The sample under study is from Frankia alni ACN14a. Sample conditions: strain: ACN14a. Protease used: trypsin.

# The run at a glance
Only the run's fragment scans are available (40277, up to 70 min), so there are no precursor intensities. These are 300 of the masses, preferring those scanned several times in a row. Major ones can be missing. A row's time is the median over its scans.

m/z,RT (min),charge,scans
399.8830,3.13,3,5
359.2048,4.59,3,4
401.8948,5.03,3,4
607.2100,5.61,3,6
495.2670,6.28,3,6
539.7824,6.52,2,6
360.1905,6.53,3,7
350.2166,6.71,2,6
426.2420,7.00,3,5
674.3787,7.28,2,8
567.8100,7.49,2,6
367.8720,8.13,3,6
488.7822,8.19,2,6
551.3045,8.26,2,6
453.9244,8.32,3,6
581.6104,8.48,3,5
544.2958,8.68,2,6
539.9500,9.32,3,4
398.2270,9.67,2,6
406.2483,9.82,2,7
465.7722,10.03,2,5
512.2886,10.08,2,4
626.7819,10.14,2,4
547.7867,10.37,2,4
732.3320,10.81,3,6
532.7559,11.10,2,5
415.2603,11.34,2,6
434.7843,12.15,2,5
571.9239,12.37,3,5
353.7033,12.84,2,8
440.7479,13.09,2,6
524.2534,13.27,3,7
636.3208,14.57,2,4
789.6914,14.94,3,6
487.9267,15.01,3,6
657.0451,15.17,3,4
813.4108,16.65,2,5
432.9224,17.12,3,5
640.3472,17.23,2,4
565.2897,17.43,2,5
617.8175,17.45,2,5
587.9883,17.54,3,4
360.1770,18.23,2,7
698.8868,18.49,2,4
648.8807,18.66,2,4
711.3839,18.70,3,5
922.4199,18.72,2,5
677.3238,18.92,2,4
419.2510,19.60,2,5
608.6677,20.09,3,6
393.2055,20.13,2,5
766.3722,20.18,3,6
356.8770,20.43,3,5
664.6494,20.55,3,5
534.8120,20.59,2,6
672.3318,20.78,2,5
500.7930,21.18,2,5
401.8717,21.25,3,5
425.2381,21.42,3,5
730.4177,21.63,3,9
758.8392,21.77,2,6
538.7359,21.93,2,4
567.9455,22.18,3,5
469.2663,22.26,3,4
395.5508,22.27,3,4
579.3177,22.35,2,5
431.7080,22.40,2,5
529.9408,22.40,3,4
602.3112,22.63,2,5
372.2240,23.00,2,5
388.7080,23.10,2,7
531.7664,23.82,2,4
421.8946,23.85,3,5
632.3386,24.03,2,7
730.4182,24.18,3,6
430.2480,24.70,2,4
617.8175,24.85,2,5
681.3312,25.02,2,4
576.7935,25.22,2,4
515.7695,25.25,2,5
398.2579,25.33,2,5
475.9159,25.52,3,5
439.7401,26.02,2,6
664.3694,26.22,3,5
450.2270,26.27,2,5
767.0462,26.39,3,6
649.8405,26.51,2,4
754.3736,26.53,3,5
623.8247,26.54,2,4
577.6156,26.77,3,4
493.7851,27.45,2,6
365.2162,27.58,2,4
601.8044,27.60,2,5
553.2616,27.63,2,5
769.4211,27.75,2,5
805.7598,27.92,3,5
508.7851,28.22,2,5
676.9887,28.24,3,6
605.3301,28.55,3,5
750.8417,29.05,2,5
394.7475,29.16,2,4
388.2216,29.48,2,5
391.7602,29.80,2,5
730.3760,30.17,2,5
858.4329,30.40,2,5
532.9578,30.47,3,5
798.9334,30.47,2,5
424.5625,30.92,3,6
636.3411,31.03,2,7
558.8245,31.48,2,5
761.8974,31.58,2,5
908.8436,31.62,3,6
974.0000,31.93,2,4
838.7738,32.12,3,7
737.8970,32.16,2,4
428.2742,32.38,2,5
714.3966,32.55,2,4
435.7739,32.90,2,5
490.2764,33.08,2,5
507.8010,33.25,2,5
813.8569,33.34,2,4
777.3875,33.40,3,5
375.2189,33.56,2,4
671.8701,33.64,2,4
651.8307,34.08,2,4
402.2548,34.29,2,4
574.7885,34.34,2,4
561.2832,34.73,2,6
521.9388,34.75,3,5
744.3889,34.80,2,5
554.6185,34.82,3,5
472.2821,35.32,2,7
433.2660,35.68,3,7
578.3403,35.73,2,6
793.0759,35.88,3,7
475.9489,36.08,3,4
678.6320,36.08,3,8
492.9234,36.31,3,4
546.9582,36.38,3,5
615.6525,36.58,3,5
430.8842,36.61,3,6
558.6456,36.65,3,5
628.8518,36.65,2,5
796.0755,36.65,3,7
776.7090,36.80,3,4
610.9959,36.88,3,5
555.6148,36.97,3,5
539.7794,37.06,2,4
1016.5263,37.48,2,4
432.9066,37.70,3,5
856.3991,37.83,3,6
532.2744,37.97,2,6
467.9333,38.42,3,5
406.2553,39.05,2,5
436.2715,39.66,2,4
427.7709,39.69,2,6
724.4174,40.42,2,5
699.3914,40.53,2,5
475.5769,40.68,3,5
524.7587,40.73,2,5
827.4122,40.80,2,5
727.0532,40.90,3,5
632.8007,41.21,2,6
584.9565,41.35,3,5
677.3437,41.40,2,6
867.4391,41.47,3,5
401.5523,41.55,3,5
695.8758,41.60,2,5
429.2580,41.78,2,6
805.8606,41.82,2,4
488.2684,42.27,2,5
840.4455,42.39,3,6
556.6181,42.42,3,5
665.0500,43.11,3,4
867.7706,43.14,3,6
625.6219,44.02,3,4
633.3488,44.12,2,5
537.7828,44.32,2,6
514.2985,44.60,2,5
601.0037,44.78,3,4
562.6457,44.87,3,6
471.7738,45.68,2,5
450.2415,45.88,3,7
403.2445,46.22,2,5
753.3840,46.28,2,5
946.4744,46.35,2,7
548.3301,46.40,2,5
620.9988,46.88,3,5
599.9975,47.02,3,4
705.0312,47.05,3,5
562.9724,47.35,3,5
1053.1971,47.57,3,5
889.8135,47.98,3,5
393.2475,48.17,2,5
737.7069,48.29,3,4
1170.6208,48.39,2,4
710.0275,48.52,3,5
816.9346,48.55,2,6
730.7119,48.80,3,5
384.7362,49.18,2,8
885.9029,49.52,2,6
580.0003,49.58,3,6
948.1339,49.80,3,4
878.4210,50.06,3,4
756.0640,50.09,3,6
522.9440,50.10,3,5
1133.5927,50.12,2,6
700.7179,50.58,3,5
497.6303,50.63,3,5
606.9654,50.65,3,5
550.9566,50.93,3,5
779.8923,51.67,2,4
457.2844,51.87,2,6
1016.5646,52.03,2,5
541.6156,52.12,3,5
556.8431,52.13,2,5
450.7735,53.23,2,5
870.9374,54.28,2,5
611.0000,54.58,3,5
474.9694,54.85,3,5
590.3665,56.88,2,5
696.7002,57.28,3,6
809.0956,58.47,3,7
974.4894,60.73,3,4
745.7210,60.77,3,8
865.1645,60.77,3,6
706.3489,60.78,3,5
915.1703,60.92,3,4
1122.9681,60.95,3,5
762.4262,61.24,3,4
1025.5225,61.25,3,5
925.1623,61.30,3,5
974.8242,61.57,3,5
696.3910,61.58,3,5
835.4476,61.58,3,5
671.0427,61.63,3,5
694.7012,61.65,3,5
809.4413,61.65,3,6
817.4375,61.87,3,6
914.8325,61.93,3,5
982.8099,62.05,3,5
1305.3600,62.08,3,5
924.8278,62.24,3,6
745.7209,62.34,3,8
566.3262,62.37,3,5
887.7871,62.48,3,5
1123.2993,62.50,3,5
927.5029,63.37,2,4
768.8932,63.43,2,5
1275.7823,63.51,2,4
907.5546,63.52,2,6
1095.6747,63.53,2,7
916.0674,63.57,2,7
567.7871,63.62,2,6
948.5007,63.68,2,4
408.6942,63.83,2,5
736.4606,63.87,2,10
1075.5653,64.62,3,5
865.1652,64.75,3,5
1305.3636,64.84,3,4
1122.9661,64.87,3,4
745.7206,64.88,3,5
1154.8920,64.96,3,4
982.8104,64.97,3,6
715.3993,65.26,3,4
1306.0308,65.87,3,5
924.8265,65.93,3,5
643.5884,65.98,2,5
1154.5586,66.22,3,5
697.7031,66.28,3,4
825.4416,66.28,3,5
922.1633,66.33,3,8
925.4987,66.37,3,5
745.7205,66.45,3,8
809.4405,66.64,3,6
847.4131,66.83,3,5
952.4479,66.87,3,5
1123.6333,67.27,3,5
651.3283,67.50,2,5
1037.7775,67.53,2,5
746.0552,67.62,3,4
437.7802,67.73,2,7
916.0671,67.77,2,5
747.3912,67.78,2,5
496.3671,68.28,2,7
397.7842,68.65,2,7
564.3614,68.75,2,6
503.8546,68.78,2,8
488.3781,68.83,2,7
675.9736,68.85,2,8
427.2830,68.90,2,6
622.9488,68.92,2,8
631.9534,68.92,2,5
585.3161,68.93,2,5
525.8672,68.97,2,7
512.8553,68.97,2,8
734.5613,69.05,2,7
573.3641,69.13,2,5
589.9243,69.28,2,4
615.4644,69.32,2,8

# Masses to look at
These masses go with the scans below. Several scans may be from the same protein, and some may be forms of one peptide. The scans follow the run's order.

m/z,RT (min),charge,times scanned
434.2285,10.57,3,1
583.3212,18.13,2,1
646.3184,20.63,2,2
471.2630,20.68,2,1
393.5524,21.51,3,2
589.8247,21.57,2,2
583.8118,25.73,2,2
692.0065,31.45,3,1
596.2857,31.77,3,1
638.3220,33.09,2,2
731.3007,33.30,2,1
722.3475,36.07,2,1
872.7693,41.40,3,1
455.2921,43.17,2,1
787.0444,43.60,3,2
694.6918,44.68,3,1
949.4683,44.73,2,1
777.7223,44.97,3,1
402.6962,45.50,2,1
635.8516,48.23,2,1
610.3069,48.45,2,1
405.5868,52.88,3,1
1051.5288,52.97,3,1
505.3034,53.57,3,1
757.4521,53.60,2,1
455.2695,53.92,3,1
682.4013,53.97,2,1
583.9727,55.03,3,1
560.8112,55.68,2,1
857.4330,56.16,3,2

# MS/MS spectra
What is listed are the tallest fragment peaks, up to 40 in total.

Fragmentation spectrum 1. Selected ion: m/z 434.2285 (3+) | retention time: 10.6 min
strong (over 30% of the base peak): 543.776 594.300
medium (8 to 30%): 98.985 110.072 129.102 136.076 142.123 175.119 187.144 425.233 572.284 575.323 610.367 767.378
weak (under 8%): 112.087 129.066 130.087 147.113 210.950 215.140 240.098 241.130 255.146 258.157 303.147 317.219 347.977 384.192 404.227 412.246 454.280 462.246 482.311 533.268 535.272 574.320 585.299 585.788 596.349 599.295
Ion assignments: y1 +R = 175.119, y3 +QT = 404.227, y4 +E = 533.268, y6 +PH = 767.378, y6^2 = 384.192, y7^2 +R = 462.246, y8^2 +Y = 543.776, y9^2 +T = 594.300, b2 +LT = 215.140, y2-18 = 258.157, y9-18^2 = 585.299, y9-17^2 = 585.788, a2 = 187.144, imm. H = 110.072, imm. R-17 = 112.087, imm. Y = 136.076
Peptide: LTYRPHEQTR
Conf.: firm, 99%
From: Uncharacterized protein (FRAAL0872, Q0RSC4)

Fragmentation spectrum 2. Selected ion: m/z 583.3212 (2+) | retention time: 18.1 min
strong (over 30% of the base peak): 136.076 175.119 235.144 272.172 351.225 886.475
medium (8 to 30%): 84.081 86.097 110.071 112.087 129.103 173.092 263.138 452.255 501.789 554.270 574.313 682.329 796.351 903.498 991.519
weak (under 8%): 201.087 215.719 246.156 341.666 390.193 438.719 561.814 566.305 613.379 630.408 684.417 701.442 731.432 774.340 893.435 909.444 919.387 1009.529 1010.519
Ion assignments: y1 +R = 175.119, y5 = 630.408, y6 +A = 701.442, y6^2 = 351.225, y8 +SD = 903.498, y8^2 = 452.255, y9^2 +V = 501.789, b2 +YV = 263.138, b9 = 991.519, y5-17 = 613.379, y6-17 = 684.417, y8-17 = 886.475, a2 = 235.144, p-18^2 = 574.313, internal AT = 173.092, imm. R-17 = 112.087, imm. Y = 136.076
Peptide: YVSDATVVRR
Conf.: firm, 98%
From: Uncharacterized protein (FRAAL1867, Q0RPL4)

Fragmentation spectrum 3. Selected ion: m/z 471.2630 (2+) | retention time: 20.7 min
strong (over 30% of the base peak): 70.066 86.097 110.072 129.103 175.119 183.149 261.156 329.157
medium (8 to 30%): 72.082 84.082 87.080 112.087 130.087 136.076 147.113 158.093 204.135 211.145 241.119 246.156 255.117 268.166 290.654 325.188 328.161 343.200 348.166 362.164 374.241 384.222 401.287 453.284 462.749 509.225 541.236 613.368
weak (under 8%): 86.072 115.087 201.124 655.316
Ion assignments: y1 +R = 175.119, y3 +LL = 401.287, y5 +PD = 613.368, b3 +RGD = 329.157, b5 +PD = 541.236, y1-17 = 158.093, p-17^2 = 462.749, imm. P = 70.066, imm. L/I = 86.097, imm. R-17 = 112.087
Peptide: RGDPDLLR
Conf.: good, 90%
From: Uncharacterized protein (FRAAL1867, Q0RPL4)

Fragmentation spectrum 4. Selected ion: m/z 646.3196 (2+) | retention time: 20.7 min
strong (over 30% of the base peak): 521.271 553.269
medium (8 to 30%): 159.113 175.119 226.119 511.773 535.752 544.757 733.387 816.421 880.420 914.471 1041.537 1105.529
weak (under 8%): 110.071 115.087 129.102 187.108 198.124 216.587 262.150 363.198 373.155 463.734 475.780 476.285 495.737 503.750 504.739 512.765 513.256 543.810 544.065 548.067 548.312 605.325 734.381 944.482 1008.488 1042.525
Ion assignments: y1 +R = 175.119, y2 +S = 262.150, y3 +T = 363.198, y4 +I = 476.285, y5 +E = 605.325, y6 +Q = 733.387, y7 +M[Oxidation] = 880.420, y8 +Q = 1008.488, y8^2 = 504.739, y9 +P = 1105.529, y9^2 = 553.269, b2 +SV = 187.108, y7-64 = 816.421, y8-64 = 944.482, y8-18^2 = 495.737, y9-64 = 1041.537, y9-64^2 = 521.271, y9-17^2 = 544.757, a2 = 159.113, internal PQ-28 = 198.124, internal PQ = 226.119, internal PQM[Oxidation] = 373.155
Peptide: SVPQM[Oxidation]QEITSR
Conf.: firm, 99%
From: Nucleotide-binding protein (FRAAL6506, Q0RBQ5)

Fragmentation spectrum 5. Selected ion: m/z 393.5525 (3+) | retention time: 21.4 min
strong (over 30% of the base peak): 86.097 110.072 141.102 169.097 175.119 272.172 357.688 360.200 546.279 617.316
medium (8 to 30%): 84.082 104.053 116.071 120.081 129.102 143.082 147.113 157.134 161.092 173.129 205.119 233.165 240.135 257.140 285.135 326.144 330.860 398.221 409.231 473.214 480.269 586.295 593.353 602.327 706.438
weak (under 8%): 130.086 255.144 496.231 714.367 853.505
Ion assignments: y1 +R = 175.119, y2 +P = 272.172, y3 +H = 409.231, y3^2 = 205.119, y4 +A = 480.269, y5 +L = 593.353, y6 +L = 706.438, y7 +F = 853.505, y8^3 +H = 330.860, b3 +STH = 326.144, b4 +F = 473.214, b5 +L = 586.295, y2-17 = 255.144, a2 = 161.092, internal HF-28 = 257.140, internal HF = 285.135, internal HFL = 398.221, imm. L/I = 86.097, imm. H = 110.072, imm. F = 120.081
Peptide: STHFLLAHPR
Conf.: firm, 99%
From: Nucleotide-binding protein (FRAAL6506, Q0RBQ5)
Probable second peptide in the scan: APAWGGAR (2+, m/z 393.21): b2 = 169.097, b3 = 240.135, y4 = 360.200, y5 = 546.279, y6 = 617.316, y7 = 714.367

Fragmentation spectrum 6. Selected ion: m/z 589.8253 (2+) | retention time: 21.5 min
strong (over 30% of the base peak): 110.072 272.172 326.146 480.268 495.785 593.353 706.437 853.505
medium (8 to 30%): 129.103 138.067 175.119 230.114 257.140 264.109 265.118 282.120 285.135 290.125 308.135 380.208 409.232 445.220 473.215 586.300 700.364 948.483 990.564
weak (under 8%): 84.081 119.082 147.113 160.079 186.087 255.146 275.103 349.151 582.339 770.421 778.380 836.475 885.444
Same neutral mass as scan 5, at another charge and at about the same time. The peaks in common include that scan's b5, y1, y2, y3, y4, y5, y6 and y7.
Ion assignments: y1 +R = 175.119, y2 +P = 272.172, y3 +H = 409.232, y4 +A = 480.268, y5 +L = 593.353, y6 +L = 706.437, y7 +F = 853.505, y8 +H = 990.564, y8^2 = 495.785, b3 +STH = 326.146, b4 +F = 473.215, b5 +L = 586.300, b7 +LA = 770.421, y2-17 = 255.146, y7-17 = 836.475, b3-18 = 308.135, a4 = 445.220, internal HF-28 = 257.140, internal HF = 285.135, imm. H = 110.072
Peptide: STHFLLAHPR
Conf.: firm, 99%
From: Nucleotide-binding protein (FRAAL6506, Q0RBQ5)

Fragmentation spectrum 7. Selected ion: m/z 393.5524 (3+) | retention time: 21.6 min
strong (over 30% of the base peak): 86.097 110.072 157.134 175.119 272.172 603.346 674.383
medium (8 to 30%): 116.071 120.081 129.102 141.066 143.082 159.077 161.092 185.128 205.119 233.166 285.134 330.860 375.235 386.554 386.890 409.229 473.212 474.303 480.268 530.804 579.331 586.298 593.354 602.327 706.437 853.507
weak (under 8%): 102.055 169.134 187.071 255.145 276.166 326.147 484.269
Same precursor as scan 5 and at about the same time. Shared peaks include scan 5's y2, y3, y3^2, y4, y5, y6, y7 and y8^3.
Ion assignments: y1 +R = 175.119, y2 +P = 272.172, y3 +H = 409.229, y3^2 = 205.119, y4 +A = 480.268, y5 +L = 593.354, y6 +L = 706.437, y7 +F = 853.507, y8^3 +H = 330.860, b3 +STH = 326.147, b4 +F = 473.212, b5 +L = 586.298, y2-17 = 255.145, a2 = 161.092, internal LA-28 = 157.134, internal LA = 185.128, internal HF = 285.134, imm. L/I = 86.097, imm. H = 110.072, imm. F = 120.081
Peptide: STHFLLAHPR
Conf.: firm, 99%
From: Nucleotide-binding protein (FRAAL6506, Q0RBQ5)

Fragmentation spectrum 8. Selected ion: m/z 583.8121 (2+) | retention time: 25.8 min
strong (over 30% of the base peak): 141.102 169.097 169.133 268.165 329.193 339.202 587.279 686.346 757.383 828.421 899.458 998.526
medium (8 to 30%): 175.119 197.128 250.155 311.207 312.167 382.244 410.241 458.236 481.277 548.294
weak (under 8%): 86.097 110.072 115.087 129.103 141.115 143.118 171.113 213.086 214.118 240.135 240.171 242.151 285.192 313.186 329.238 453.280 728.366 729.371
Ion assignments: y1 +R = 175.119, y3 +PG = 329.193, y4 +E = 458.236, y5 +E = 587.279, y6 +V = 686.346, y7 +A = 757.383, y8 +A = 828.421, y9 +A = 899.458, y10 +V = 998.526, y11^2 +P = 548.294, b2 +AP = 169.097, b3 +V = 268.165, b4 +A = 339.202, b5 +A = 410.241, b6 +A = 481.277, y3-17 = 312.167, b3-18 = 250.155, a2 = 141.102, a3 = 240.171, a4 = 311.207, a5 = 382.244, a6 = 453.280, internal VA-28 = 143.118, internal PV-28 = 169.133, internal VA = 171.113, internal PV = 197.128, internal AAA = 214.118, internal VAA = 242.151, internal VAAA = 313.186
Peptide: APVAAAVEEPGR
Conf.: firm, 99%
From: DNA polymerase III, beta chain (FRAAL1257, Q0RRA2)

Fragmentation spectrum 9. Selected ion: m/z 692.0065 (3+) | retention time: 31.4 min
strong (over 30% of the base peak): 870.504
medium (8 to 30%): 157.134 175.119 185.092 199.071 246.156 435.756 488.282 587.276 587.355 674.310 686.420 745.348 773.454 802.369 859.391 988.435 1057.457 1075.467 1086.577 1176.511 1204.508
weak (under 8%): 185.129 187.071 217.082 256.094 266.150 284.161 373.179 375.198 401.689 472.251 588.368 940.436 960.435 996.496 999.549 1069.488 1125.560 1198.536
Ion assignments: y1 +R = 175.119, y2 +A = 246.156, y3 +E = 375.198, y4 +I = 488.282, y5 +V = 587.355, y6 +V = 686.420, y7 +S = 773.454, y8 +P = 870.504, y8^2 = 435.756, y9 +E = 999.549, y10 +S = 1086.577, b3 +RSE = 373.179, b4 +V = 472.251, b5 +D = 587.276, b6 +S = 674.310, b7 +A = 745.348, b8 +G = 802.369, b8^2 = 401.689, b9 +G = 859.391, b10 +E = 988.435, b11 +S = 1075.467, b12 +E = 1204.508, b11-18 = 1057.457, a10 = 960.435, a12 = 1176.511, internal PS = 185.092, internal GE = 187.071, internal SE-18 = 199.071, internal SE = 217.082, internal PSV-18 = 266.150, internal PSV = 284.161
Peptide: RSEVDSAGGESEPSVVIEAR
Conf.: firm, 99%
From: Uncharacterized protein (FRAAL0872, Q0RSC4)

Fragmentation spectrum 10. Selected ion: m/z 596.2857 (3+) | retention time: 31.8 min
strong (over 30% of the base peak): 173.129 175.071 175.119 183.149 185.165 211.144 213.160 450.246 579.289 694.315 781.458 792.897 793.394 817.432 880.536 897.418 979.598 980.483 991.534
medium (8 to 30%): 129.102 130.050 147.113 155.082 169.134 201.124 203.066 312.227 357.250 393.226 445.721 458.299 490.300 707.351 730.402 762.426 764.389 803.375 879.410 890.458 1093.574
Ion assignments: y1 +R = 175.119, y3 +AF = 393.226, y4 +G = 450.246, y5 +E = 579.289, y6 +D = 694.315, y8^2 +PV = 445.721, y16^2 = 764.389, y17^2 +G = 792.897, b2 +DS = 203.066, b11 = 897.418, b11-18 = 879.410, a2 = 175.071, internal GP = 155.082, y17^2+i = 793.394
Peptide: DSGGVRGPGGGPVDEGAFR
Conf.: firm, 99%
From: DNA polymerase III, beta chain (FRAAL1257, Q0RRA2)

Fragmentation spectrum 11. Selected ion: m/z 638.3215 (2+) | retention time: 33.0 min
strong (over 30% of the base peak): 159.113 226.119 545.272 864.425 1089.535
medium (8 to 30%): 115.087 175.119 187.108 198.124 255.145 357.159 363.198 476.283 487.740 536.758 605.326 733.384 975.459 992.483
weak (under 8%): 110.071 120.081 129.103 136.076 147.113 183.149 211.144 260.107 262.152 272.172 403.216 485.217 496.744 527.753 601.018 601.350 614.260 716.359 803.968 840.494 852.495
Relative to scan 4, the neutral mass is about 16.00 Da lighter. The peaks in common include scan 4's b2, y1, y2, y3, y4, y5 and y6. Shifted by that mass, divided by the ion's charge: scan 4's y7 to 864.425, y8 to 992.483, y8^2 to 496.744, y9 to 1089.535, y9^2 to 545.272.
Ion assignments: y1 +R = 175.119, y2 +S = 262.152, y3 +T = 363.198, y4 +I = 476.283, y5 +E = 605.326, y6 +Q = 733.384, y7 +M = 864.425, y8 +Q = 992.483, y8^2 = 496.744, y9 +P = 1089.535, y9^2 = 545.272, b2 +SV = 187.108, y6-17 = 716.359, y8-17 = 975.459, y8-18^2 = 487.740, y9-17^2 = 536.758, a2 = 159.113, internal PQ-28 = 198.124, internal PQ = 226.119, internal QM = 260.107, internal PQM = 357.159, internal PQMQ = 485.217, internal PQMQE = 614.260
Peptide: SVPQMQEITSR
Conf.: firm, 99%
From: Nucleotide-binding protein (FRAAL6506, Q0RBQ5)

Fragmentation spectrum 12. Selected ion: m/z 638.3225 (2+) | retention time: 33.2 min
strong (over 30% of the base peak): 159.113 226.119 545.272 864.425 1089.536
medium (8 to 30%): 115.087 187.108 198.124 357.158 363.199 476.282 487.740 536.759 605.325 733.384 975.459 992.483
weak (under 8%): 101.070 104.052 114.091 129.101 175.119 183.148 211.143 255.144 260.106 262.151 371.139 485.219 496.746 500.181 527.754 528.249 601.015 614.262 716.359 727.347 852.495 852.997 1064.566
The same precursor as scan 11 and at about the same time. Recurring here: scan 11's y4, y5, y6, y7, y8, y8^2, y9 and y9^2.
Ion assignments: y1 +R = 175.119, y2 +S = 262.151, y3 +T = 363.199, y4 +I = 476.282, y5 +E = 605.325, y6 +Q = 733.384, y7 +M = 864.425, y8 +Q = 992.483, y8^2 = 496.746, y9 +P = 1089.536, y9^2 = 545.272, b2 +SV = 187.108, y6-17 = 716.359, y8-17 = 975.459, y8-18^2 = 487.740, y9-17^2 = 536.759, a2 = 159.113, internal PQ-28 = 198.124, internal PQ = 226.119, internal QM = 260.106, internal PQM = 357.158, internal PQMQ = 485.219, internal PQMQE = 614.262, internal PQMQEI = 727.347, imm. Q = 101.070, imm. M = 104.052
Peptide: SVPQMQEITSR
Conf.: firm, 99%
From: Nucleotide-binding protein (FRAAL6506, Q0RBQ5)

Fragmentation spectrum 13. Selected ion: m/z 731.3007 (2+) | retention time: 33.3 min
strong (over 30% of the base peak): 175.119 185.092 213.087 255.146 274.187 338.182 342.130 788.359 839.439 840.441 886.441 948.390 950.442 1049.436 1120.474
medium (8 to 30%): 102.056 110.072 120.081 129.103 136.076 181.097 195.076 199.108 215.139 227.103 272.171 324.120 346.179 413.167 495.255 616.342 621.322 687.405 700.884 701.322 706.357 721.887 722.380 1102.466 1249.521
Ion assignments: y1 +R = 175.119, y2 +Y = 338.182, y5 +SFE = 701.322, y6 +S = 788.359, y7 +C[Carbamidomethyl] = 948.390, y8 +T = 1049.436, y9 +A = 1120.474, y10 +E = 1249.521, b2 +DP = 213.087, b3 +E = 342.130, b4 +A = 413.167, y9-18 = 1102.466, b2-18 = 195.076, b3-18 = 324.120, a2 = 185.092, internal PE-28 = 199.108, internal PE = 227.103, imm. E = 102.056, imm. F = 120.081, imm. Y = 136.076
Peptide: DPEATC[Carbamidomethyl]SSFEYR
Conf.: firm, 99%
From: Uncharacterized protein (FRAAL0872, Q0RSC4)

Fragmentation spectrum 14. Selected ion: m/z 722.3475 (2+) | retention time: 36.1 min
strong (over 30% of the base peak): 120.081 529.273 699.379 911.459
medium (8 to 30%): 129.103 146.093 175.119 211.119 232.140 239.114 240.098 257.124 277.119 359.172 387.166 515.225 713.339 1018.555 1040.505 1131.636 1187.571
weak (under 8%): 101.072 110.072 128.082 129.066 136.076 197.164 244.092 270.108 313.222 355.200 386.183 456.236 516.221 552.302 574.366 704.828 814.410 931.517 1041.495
Ion assignments: y1 +R = 175.119, y2 +G = 232.140, y5 +PAE = 529.273, y7 +GL = 699.379, y8 +D = 814.410, y9 +P = 911.459, y9^2 = 456.236, y10 +E = 1040.505, y11 +F = 1187.571, b2 +QQ = 257.124, b2-18 = 239.114, b2-17 = 240.098, b3-18 = 386.183, b3-17 = 387.166, b4-18 = 515.225, a1 = 101.072, p-18^2 = 713.339, internal PDG = 270.108, internal FE = 277.119, imm. F = 120.081
Peptide: QQFEPDGLPAEGR
Conf.: firm, 99%
From: Uncharacterized protein (FRAAL0872, Q0RSC4)

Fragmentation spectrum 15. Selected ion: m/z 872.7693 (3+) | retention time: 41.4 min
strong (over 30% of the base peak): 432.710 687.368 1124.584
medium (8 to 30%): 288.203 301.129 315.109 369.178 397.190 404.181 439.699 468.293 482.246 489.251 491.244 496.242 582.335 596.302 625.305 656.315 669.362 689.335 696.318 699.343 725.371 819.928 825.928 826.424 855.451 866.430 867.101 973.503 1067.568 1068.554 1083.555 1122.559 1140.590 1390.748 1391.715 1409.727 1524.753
Ion assignments: y2 +LR = 288.203, y6 = 725.371, b10^2 = 625.305, b3-17 = 397.190, p-17^3 = 867.101
Peptide: ERQEHELVNNPDFGLLHNADLR
Conf.: tentative, 60%
From: Nucleotide-binding protein (FRAAL6506, Q0RBQ5), if the peptide is right

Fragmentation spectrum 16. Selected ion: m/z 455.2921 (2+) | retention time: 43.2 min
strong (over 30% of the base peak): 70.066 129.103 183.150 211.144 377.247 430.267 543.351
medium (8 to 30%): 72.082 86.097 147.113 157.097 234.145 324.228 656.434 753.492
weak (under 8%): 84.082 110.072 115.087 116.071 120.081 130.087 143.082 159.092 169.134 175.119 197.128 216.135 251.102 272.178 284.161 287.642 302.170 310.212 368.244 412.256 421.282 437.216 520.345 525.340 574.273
Ion assignments: y1 +K = 147.113, y2 +S = 234.145, y4 +PV = 430.267, y5 +L = 543.351, y5^2 = 272.178, y6 +L = 656.434, y7 +P = 753.492, y7^2 = 377.247, b2 +GV = 157.097, y1-17 = 130.087, y2-18 = 216.135, y4-18 = 412.256, y5-18 = 525.340, y7-18^2 = 368.244, a2 = 129.103, internal VP-28 = 169.134, internal PL-28 = 183.150, internal VP = 197.128, internal PL = 211.144, internal PVS = 284.161, internal VPL = 310.212, internal PLL = 324.228, internal PLLP = 421.282, imm. P = 70.066, imm. V = 72.082, imm. K-17 = 84.082, imm. L/I = 86.097
Peptide: GVPLLPVSK
Conf.: firm, 99%
From: Nucleotide-binding protein (FRAAL6506, Q0RBQ5)

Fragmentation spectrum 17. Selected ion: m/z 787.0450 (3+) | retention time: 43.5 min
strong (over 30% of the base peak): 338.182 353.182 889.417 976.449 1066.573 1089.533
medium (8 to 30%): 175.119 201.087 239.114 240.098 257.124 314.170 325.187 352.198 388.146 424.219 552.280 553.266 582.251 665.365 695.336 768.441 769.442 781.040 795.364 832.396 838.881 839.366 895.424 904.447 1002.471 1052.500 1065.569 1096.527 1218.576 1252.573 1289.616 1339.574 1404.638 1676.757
Ion assignments: y1 +R = 175.119, y2 +Y = 338.182, y4 +ED = 582.251, y5 +L = 695.336, y6 +H = 832.396, y7 +G = 889.417, y8 +S = 976.449, y9 +L = 1089.533, y10 +E = 1218.576, y11 +A = 1289.616, y12 +D = 1404.638, y14^2 +GQ = 795.364, y15 +S = 1676.757, y15^2 = 838.881, y16^2 +I = 895.424, b2 +QQ = 257.124, b2-18 = 239.114, b2-17 = 240.098, b3-18 = 352.198, b3-17 = 353.182, b4-17 = 424.219, b5-18 = 552.280, b5-17 = 553.266, b6-18 = 665.365, b10-18 = 1052.500, b12-18 = 1252.573, b19-18^2 = 1002.471, p-18^3 = 781.040, internal AE = 201.087, internal LAE = 314.170, internal SGQD = 388.146
Peptide: QQLAEISGQDAELSGHLEDYR
Conf.: firm, 99%
From: Nucleotide-binding protein (FRAAL6506, Q0RBQ5)

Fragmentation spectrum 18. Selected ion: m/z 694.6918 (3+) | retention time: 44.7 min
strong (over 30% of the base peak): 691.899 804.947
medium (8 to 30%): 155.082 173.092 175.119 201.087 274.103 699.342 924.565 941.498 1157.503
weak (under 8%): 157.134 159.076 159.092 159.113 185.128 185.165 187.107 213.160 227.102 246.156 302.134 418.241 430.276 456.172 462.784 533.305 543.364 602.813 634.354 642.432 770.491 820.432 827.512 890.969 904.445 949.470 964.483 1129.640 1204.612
Ion assignments: y1 +R = 175.119, y5 = 533.305, y6 +T = 634.354, y7 +W = 820.432, y10 +PLV = 1129.640, y12^2 +PR = 691.899, y14^2 +PE = 804.947, y16^2 +GD = 890.969, y17^2 +T = 941.498, b2 +AE = 201.087, b3 +T = 302.134, b5-18 = 456.172, a2 = 173.092, internal TG = 159.076, internal LV-28 = 185.165, internal LV = 213.160, internal PE = 227.102, internal TGD = 274.103, imm. W = 159.092
Peptide: AETGDPEPRPLVWTGTSLR
Conf.: firm, 99%
From: Methylthioribose-1-phosphate isomerase (mtnA, Q0RQV4)

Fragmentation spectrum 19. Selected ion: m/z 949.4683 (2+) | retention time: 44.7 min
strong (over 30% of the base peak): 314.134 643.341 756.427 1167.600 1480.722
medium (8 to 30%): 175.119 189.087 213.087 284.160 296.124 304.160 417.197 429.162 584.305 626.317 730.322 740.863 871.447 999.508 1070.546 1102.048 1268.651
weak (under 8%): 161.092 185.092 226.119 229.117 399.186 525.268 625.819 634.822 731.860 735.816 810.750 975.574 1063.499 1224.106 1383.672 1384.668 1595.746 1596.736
Ion assignments: y1 +R = 175.119, y2 +E = 304.160, y5 +PIE = 643.341, y6 +I = 756.427, y7 +D = 871.447, y9 +GA = 999.508, y10 +A = 1070.546, y11 +P = 1167.600, y11^2 = 584.305, y12 +T = 1268.651, y12^2 = 634.822, y13 +D = 1383.672, y14 +P = 1480.722, y14^2 = 740.863, y15 +D = 1595.746, b2 +ST = 189.087, b4 +ID = 417.197, b7 +PDT = 730.322, y5-17 = 626.317, y12-18^2 = 625.819, y14-18^2 = 731.860, b3-18 = 284.160, b4-18 = 399.186, a2 = 161.092, internal DP-28 = 185.092, internal DP = 213.087, internal PAG = 226.119, internal ID = 229.117, internal PDT-18 = 296.124, internal PDT = 314.134, internal DPDT = 429.162, internal PAGADI = 525.268, y13+i = 1384.668, y15+i = 1596.736
Peptide: STIDPDTPAGADIPIEER as its M+1 isotope
Conf.: firm, 99%
From: Methylthioribose-1-phosphate isomerase (mtnA, Q0RQV4)

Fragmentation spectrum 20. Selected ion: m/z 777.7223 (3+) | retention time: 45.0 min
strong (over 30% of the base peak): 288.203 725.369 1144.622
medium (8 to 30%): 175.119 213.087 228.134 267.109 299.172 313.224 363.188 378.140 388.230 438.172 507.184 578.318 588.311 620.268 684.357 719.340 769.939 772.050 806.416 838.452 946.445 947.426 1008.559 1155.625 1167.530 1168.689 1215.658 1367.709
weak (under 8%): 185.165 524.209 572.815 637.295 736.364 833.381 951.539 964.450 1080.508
Ion assignments: y1 +R = 175.119, y2 +L = 288.203, y5 +NAD = 588.311, y6 +H = 725.369, y6^2 = 363.188, y7 +L = 838.452, y8 +L = 951.539, y9 +G = 1008.559, y10 +F = 1155.625, y10^2 = 578.318, y12 +PD = 1367.709, y12^2 = 684.357, b4 = 524.209, b5 +L = 637.295, b6 +V = 736.364, b8 +NN = 964.450, b3-17 = 378.140, b4-17 = 507.184, b5-17 = 620.268, b6-17 = 719.340, b7-17 = 833.381, b8-18 = 946.445, b8-17 = 947.426, p-17^3 = 772.050, internal PD = 213.087, internal EH = 267.109, internal HNAD = 438.172
Peptide: QEHELVNNPDFGLLHNADLR
Conf.: firm, 99%
From: Nucleotide-binding protein (FRAAL6506, Q0RBQ5)

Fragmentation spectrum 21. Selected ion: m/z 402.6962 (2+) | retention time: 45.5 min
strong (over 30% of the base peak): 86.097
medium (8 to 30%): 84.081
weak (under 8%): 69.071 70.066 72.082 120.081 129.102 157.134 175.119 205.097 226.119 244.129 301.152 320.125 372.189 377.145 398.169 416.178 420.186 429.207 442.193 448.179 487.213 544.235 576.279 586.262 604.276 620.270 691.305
Ion assignments: y1 +R = 175.119, y5 = 576.279, y6 +D = 691.305, imm. L/I = 86.097
Peptide: IDGSEQR
Conf.: good, 90%

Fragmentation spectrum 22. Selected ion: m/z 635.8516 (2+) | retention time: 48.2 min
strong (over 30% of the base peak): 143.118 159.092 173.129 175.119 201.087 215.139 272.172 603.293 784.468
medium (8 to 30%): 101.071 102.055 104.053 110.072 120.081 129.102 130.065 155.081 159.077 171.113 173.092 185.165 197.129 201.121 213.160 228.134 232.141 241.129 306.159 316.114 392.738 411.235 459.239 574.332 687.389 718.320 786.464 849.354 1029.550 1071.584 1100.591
Ion assignments: y1 +R = 175.119, y2 +G = 232.141, y6 = 574.332, y8 +PL = 784.468, y8^2 = 392.738, y11 +GGM = 1029.550, y12 +A = 1100.591, b2 +GI = 171.113, a2 = 143.118, imm. M = 104.053
Peptide: GIAGGMPLAAVTGR
Conf.: good, 90%
From: (S)-3-amino-2-methylpropionate transaminase (gabT, Q0RCW9)

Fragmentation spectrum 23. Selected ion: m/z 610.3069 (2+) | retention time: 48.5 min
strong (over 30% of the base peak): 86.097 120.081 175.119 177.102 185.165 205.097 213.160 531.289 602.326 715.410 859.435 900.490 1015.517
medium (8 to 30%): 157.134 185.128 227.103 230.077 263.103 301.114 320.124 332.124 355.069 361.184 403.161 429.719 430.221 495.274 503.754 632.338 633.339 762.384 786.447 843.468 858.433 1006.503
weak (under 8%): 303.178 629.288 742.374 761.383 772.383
Ion assignments: y1 +R = 175.119, y3 +AD = 361.184, y5 +GL = 531.289, y6 +A = 602.326, y7 +L = 715.410, y8 +A = 786.447, y9 +G = 843.468, y10 +G = 900.490, y11 +D = 1015.517, b2 +GF = 205.097, b3 +D = 320.124, b10 = 859.435, a2 = 177.102, internal AL-28 = 157.134, internal AL = 185.128, internal DGG = 230.077, internal FD = 263.103, internal DGGA = 301.114, imm. L/I = 86.097, imm. F = 120.081
Peptide: GFDGGALAGLADR
Conf.: firm, 99%
From: Nucleotide-binding protein (FRAAL6506, Q0RBQ5)

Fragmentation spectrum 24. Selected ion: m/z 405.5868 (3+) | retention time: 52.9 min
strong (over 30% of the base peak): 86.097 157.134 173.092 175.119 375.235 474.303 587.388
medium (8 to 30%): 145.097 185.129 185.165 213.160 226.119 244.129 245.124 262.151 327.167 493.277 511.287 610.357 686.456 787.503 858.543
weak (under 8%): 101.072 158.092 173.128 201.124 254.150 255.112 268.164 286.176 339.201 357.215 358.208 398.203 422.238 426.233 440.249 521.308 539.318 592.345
Ion assignments: y1 +R = 175.119, y2 +S = 262.151, y3 +L = 375.235, y4 +V = 474.303, y5 +L = 587.388, y6 +V = 686.456, y7 +T = 787.503, y8 +A = 858.543, b2 +AL = 185.129, b3 +T = 286.176, b4 +A = 357.215, y1-17 = 158.092, y2-17 = 245.124, y3-17 = 358.208, b3-18 = 268.164, b4-18 = 339.201, b6-18 = 511.287, b7-18 = 610.357, a2 = 157.134, internal TA-28 = 145.097, internal TA = 173.092, internal TV-28 = 173.128, internal VL-28 = 185.165, internal TV = 201.124, internal VL = 213.160, internal TAA-18 = 226.119, internal TAA = 244.129, imm. L/I = 86.097
Peptide: ALTAATVLVLSR
Conf.: firm, 99%
From: Nucleotide-binding protein (FRAAL6506, Q0RBQ5)

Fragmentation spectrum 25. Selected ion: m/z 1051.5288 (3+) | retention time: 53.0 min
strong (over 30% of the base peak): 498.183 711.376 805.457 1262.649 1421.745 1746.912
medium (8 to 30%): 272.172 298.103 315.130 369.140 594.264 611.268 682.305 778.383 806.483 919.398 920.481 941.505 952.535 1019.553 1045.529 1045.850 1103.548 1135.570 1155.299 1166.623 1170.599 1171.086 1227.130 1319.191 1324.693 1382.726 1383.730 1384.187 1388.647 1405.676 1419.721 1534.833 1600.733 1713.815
Ion assignments: y2 +PR = 272.172, y6 = 805.457, y7 +D = 920.481, y8 +V = 1019.553, y9 +F = 1166.623, y11 +GT = 1324.693, y12 +P = 1421.745, y12^2 = 711.376, y13 +L = 1534.833, y15 +PD = 1746.912, y23^2 = 1227.130, y24^2 +A = 1262.649, y25^2 +I = 1319.191, b3 +QGE = 315.130, b15 = 1405.676, b3-17 = 298.103, b4-17 = 369.140, b5-17 = 498.183, b6-17 = 611.268, b7-17 = 682.305, b15-17 = 1388.647, b17-17 = 1600.733, b18-17 = 1713.815, p-17^3 = 1045.529
Peptide: QGEAEIAIAAGHAGEPDLPGTFVDYELKPR as its M+1 isotope
Conf.: firm, 98%
From: Nucleotide-binding protein (FRAAL6506, Q0RBQ5)

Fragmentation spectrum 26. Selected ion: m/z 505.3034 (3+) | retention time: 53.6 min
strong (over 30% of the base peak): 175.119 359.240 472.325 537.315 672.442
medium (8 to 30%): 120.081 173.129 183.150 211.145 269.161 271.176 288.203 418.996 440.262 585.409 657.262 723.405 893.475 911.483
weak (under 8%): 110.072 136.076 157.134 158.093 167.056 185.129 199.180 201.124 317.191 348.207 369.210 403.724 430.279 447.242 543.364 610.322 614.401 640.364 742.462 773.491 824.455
Ion assignments: y1 +R = 175.119, y2 +L = 288.203, y3 +A = 359.240, y4 +L = 472.325, y5 +I = 585.409, y6 +S = 672.442, y7 +T = 773.491, b2 +IP = 211.145, b7 = 640.364, y1-17 = 158.093, y2-17 = 271.176, b8-18 = 723.405, b9-18 = 824.455, b10-18 = 911.483, a2 = 183.150, internal LA-28 = 157.134, internal IS-28 = 173.129, internal LA = 185.129, internal IS = 201.124
Peptide: IPISATGTTSILALR
Conf.: firm, 99%
From: Nucleotide-binding protein (FRAAL6506, Q0RBQ5)

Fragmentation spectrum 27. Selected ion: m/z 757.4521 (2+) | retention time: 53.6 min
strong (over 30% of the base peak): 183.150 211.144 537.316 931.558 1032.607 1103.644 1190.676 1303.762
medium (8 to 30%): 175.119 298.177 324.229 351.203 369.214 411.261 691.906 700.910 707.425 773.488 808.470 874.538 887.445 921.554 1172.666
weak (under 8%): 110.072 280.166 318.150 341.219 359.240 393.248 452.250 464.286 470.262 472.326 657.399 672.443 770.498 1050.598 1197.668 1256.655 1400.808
The same neutral mass as scan 26, at another charge and at about the same time. Recurring here: scan 26's b2, y1, y3, y4, y6 and y7.
Ion assignments: y1 +R = 175.119, y3 +AL = 359.240, y4 +L = 472.326, y6 +SI = 672.443, y7 +T = 773.488, y8 +T = 874.538, y9 +G = 931.558, y10 +T = 1032.607, y11 +A = 1103.644, y12 +S = 1190.676, y13 +I = 1303.762, y14 +P = 1400.808, y14^2 = 700.910, b2 +IP = 211.144, b3 +I = 324.229, b4 +S = 411.261, y12-18 = 1172.666, y14-18^2 = 691.906, b4-18 = 393.248, b5-18 = 464.286, a2 = 183.150, internal PIS-18 = 280.166, internal PIS = 298.177, internal PISA = 369.214, internal PISAT = 470.262
Peptide: IPISATGTTSILALR
Conf.: firm, 99%
From: Nucleotide-binding protein (FRAAL6506, Q0RBQ5)
Probable second peptide in the scan: LGM[Oxidation]FELTGLPPAPR (2+, m/z 757.91): b3 = 318.150, y5 = 537.316, y7 = 707.425, y8 = 808.470, y9 = 921.554, y10 = 1050.598, y11 = 1197.668

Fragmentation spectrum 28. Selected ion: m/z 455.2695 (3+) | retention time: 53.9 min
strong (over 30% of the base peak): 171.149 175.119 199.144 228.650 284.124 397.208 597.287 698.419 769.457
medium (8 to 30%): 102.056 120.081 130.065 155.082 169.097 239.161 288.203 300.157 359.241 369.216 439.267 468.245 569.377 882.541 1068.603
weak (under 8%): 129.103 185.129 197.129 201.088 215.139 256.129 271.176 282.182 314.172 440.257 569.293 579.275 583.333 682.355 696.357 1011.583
Ion assignments: y1 +R = 175.119, y2 +L = 288.203, y3 +A = 359.241, y4^2 +P = 228.650, y5 +L = 569.377, y6 +E = 698.419, y7 +A = 769.457, y8 +L = 882.541, y9 +E = 1011.583, y10 +G = 1068.603, y11^2 +P = 583.333, b2 +VV = 199.144, y2-17 = 271.176, y4-17 = 439.267, a2 = 171.149, internal PG = 155.082, internal PA = 169.097, internal LA = 185.129, internal VP = 197.129, internal AE = 201.088, internal LPA = 282.182, internal PGE = 284.124, internal GEL = 300.157, internal ELA = 314.172, internal PGEL = 397.208, internal PGELA = 468.245, internal PGELAE = 597.287, imm. E = 102.056
Peptide: VVPGELAELPALR
Conf.: firm, 99%
From: Nucleotide-binding protein (FRAAL6506, Q0RBQ5)

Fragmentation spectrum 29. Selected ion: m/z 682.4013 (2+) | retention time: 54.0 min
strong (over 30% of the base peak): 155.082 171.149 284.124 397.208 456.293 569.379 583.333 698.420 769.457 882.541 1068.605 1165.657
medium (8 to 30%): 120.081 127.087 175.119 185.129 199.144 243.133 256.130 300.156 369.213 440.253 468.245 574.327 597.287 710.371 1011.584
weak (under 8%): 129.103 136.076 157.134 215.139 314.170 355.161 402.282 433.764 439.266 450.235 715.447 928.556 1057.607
The same neutral mass as scan 28, at another charge and at about the same time. The peaks in common include scan 28's y1, y5, y6, y7, y8, y9, y10 and y11^2.
Ion assignments: y1 +R = 175.119, y4 +PAL = 456.293, y5 +L = 569.379, y6 +E = 698.420, y7 +A = 769.457, y8 +L = 882.541, y9 +E = 1011.584, y10 +G = 1068.605, y11 +P = 1165.657, y11^2 = 583.333, b2 +VV = 199.144, y4-17 = 439.266, y11-18^2 = 574.327, a2 = 171.149, internal PG-28 = 127.087, internal PG = 155.082, internal LA-28 = 157.134, internal LA = 185.129, internal EL-28 = 215.139, internal EL = 243.133, internal PGE = 284.124, internal GEL = 300.156, internal ELA = 314.170, internal PGEL = 397.208, internal PGELA = 468.245, internal PGELAE = 597.287
Peptide: VVPGELAELPALR
Conf.: firm, 99%
From: Nucleotide-binding protein (FRAAL6506, Q0RBQ5)

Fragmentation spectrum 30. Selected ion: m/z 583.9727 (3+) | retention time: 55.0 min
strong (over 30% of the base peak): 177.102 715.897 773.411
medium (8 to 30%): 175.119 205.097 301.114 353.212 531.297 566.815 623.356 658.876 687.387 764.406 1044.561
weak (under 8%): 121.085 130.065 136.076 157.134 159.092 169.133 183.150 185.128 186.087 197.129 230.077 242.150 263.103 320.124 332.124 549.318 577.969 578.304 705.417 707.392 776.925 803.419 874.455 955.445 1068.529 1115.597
Compared with scan 23, the neutral mass is about 530.30 Da heavier. Recurring here: that scan's b2, b3 and y1.
Ion assignments: y1 +R = 175.119, y4 +FVQ = 549.318, y5 +R = 705.417, y5^2 = 353.212, y9^2 = 531.297, y10^2 +A = 566.815, y11^2 +L = 623.356, y12^2 +A = 658.876, y13^2 +G = 687.387, y14^2 +G = 715.897, y15^2 +D = 773.411, b2 +GF = 205.097, b3 +D = 320.124, y6-17 = 803.419, y7-17 = 874.455, y9-17 = 1044.561, y10-17 = 1115.597, y15-18^2 = 764.406, a2 = 177.102, p-18^3 = 577.969, internal AL-28 = 157.134, internal AL = 185.128, internal GGA = 186.087, internal DGG = 230.077, internal GAL = 242.150, internal FD = 263.103, internal DGGA = 301.114, p-18^3+i = 578.304
Peptide: GFDGGALAGLADRFVQR
Conf.: firm, 99%
From: Nucleotide-binding protein (FRAAL6506, Q0RBQ5)

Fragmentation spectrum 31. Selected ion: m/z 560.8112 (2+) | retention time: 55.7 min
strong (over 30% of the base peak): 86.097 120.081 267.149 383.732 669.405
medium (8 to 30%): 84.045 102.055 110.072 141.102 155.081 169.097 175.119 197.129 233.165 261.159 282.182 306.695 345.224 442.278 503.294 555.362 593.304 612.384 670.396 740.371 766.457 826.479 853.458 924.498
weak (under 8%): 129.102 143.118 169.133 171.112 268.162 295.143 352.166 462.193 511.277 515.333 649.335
Ion assignments: y1 +R = 175.119, y5 = 593.304, y6 +F = 740.371, y7 +L = 853.458, y8 +A = 924.498, y9^2 +P = 511.277, b2 +VP = 197.129, b3 +A = 268.162, a2 = 169.133, internal PA-28 = 141.102, internal PA = 169.097, internal LF-28 = 233.165, internal LF = 261.159, internal PAL = 282.182, imm. E-18 = 84.045, imm. L/I = 86.097, imm. E = 102.055, imm. F = 120.081
Peptide: VPALFAEFAR
Conf.: good, 95%
From: Methyltransferase (FRAAL3702, Q0RJG7)
Probable second peptide in the scan: FFGVDLPVAR (2+, m/z 560.81): b2 = 295.143, y3 = 345.224, b3 = 352.166, y4 = 442.278, y5 = 555.362, y8 = 826.479

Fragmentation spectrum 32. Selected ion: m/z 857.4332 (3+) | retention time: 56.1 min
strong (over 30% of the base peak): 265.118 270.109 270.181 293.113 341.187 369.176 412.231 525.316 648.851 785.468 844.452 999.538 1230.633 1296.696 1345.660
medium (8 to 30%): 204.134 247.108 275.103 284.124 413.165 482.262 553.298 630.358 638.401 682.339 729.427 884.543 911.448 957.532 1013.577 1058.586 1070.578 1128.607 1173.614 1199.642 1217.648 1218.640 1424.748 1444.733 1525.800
Ion assignments: y2 +GK = 204.134, y4 +AH = 412.231, y5 +I = 525.316, y6 +L = 638.401, y7 +F = 785.468, y8 +V = 884.543, y9 +E = 1013.577, y10 +D = 1128.607, y11 +A = 1199.642, y12 +P = 1296.696, y12^2 = 648.851, y14 +GA = 1424.748, y15 +T = 1525.800, b2 +EY = 293.113, b2-18 = 275.103, a2 = 265.118, internal PGD = 270.109, internal PAD = 284.124, internal PGDV = 369.176, internal PADE = 413.165, internal PGDVL = 482.262, internal PGDVLA = 553.298
Peptide: EYAPGDVLAETGAPADEVFLIAHGK
Conf.: firm, 99%
From: Nucleotide-binding protein (FRAAL6506, Q0RBQ5)

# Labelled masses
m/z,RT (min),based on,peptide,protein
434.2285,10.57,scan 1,LTYRPHEQTR,Uncharacterized protein (Q0RSC4)
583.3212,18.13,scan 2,YVSDATVVRR,Uncharacterized protein (Q0RPL4)
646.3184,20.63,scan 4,SVPQM[Oxidation]QEITSR,Nucleotide-binding protein (Q0RBQ5)
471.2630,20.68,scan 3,RGDPDLLR,Uncharacterized protein (Q0RPL4)
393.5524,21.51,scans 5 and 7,STHFLLAHPR,Nucleotide-binding protein (Q0RBQ5)
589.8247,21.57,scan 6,STHFLLAHPR,Nucleotide-binding protein (Q0RBQ5)
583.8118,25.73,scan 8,APVAAAVEEPGR,"DNA polymerase III, beta chain (Q0RRA2)"
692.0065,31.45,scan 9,RSEVDSAGGESEPSVVIEAR,Uncharacterized protein (Q0RSC4)
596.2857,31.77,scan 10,DSGGVRGPGGGPVDEGAFR,"DNA polymerase III, beta chain (Q0RRA2)"
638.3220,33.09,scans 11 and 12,SVPQMQEITSR,Nucleotide-binding protein (Q0RBQ5)
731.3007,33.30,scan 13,DPEATC[Carbamidomethyl]SSFEYR,Uncharacterized protein (Q0RSC4)
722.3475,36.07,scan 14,QQFEPDGLPAEGR,Uncharacterized protein (Q0RSC4)
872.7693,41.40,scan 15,ERQEHELVNNPDFGLLHNADLR (uncertain),"Nucleotide-binding protein (Q0RBQ5), if the peptide is right"
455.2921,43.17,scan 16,GVPLLPVSK,Nucleotide-binding protein (Q0RBQ5)
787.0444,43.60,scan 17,QQLAEISGQDAELSGHLEDYR,Nucleotide-binding protein (Q0RBQ5)
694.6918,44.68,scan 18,AETGDPEPRPLVWTGTSLR,mtnA
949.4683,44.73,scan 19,STIDPDTPAGADIPIEER as its M+1 isotope,mtnA
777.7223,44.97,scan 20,QEHELVNNPDFGLLHNADLR,Nucleotide-binding protein (Q0RBQ5)
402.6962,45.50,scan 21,IDGSEQR,-
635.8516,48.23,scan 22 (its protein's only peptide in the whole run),GIAGGMPLAAVTGR,gabT (rests on one peptide)
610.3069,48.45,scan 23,GFDGGALAGLADR,Nucleotide-binding protein (Q0RBQ5)
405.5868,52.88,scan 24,ALTAATVLVLSR,Nucleotide-binding protein (Q0RBQ5)
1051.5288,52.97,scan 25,QGEAEIAIAAGHAGEPDLPGTFVDYELKPR as its M+1 isotope,Nucleotide-binding protein (Q0RBQ5)
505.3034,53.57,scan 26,IPISATGTTSILALR,Nucleotide-binding protein (Q0RBQ5)
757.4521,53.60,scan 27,IPISATGTTSILALR,Nucleotide-binding protein (Q0RBQ5)
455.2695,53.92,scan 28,VVPGELAELPALR,Nucleotide-binding protein (Q0RBQ5)
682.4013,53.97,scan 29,VVPGELAELPALR,Nucleotide-binding protein (Q0RBQ5)
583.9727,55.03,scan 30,GFDGGALAGLADRFVQR,Nucleotide-binding protein (Q0RBQ5)
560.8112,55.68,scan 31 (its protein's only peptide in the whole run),VPALFAEFAR,Methyltransferase (Q0RJG7) (rests on one peptide)
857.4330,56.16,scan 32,EYAPGDVLAETGAPADEVFLIAHGK,Nucleotide-binding protein (Q0RBQ5)

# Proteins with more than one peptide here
- Scans 1, 9, 13 and 14: 4 peptides of Uncharacterized protein (FRAAL0872, Q0RSC4). These scans cover residues 219-230, 277-289, 321-330 and 534-553 of its 703 residues.
- Scans 2 and 3: 2 peptides of Uncharacterized protein (FRAAL1867, Q0RPL4). These scans cover residues 40-47 and 131-140 of its 171 residues.
- Scans 4, 5, 6, 7, 11, 12, 16, 17, 20, 23, 24, 25, 26, 27, 28, 29, 30 and 32: 12 peptides of Nucleotide-binding protein (FRAAL6506, Q0RBQ5). These scans cover residues 42-52, 94-148, 190-222, 232-261, 304-323, 347-356 and 387-410 of its 475 residues. Scan 15 may belong here too.
- Scans 8 and 10: 2 peptides of DNA polymerase III, beta chain (FRAAL1257, Q0RRA2). These scans cover residues 72-83 and 378-396 of its 408 residues.
- Scans 18 and 19: 2 peptides of Methylthioribose-1-phosphate isomerase (mtnA, Q0RQV4). These scans cover residues 22-40 and 293-310 of its 354 residues.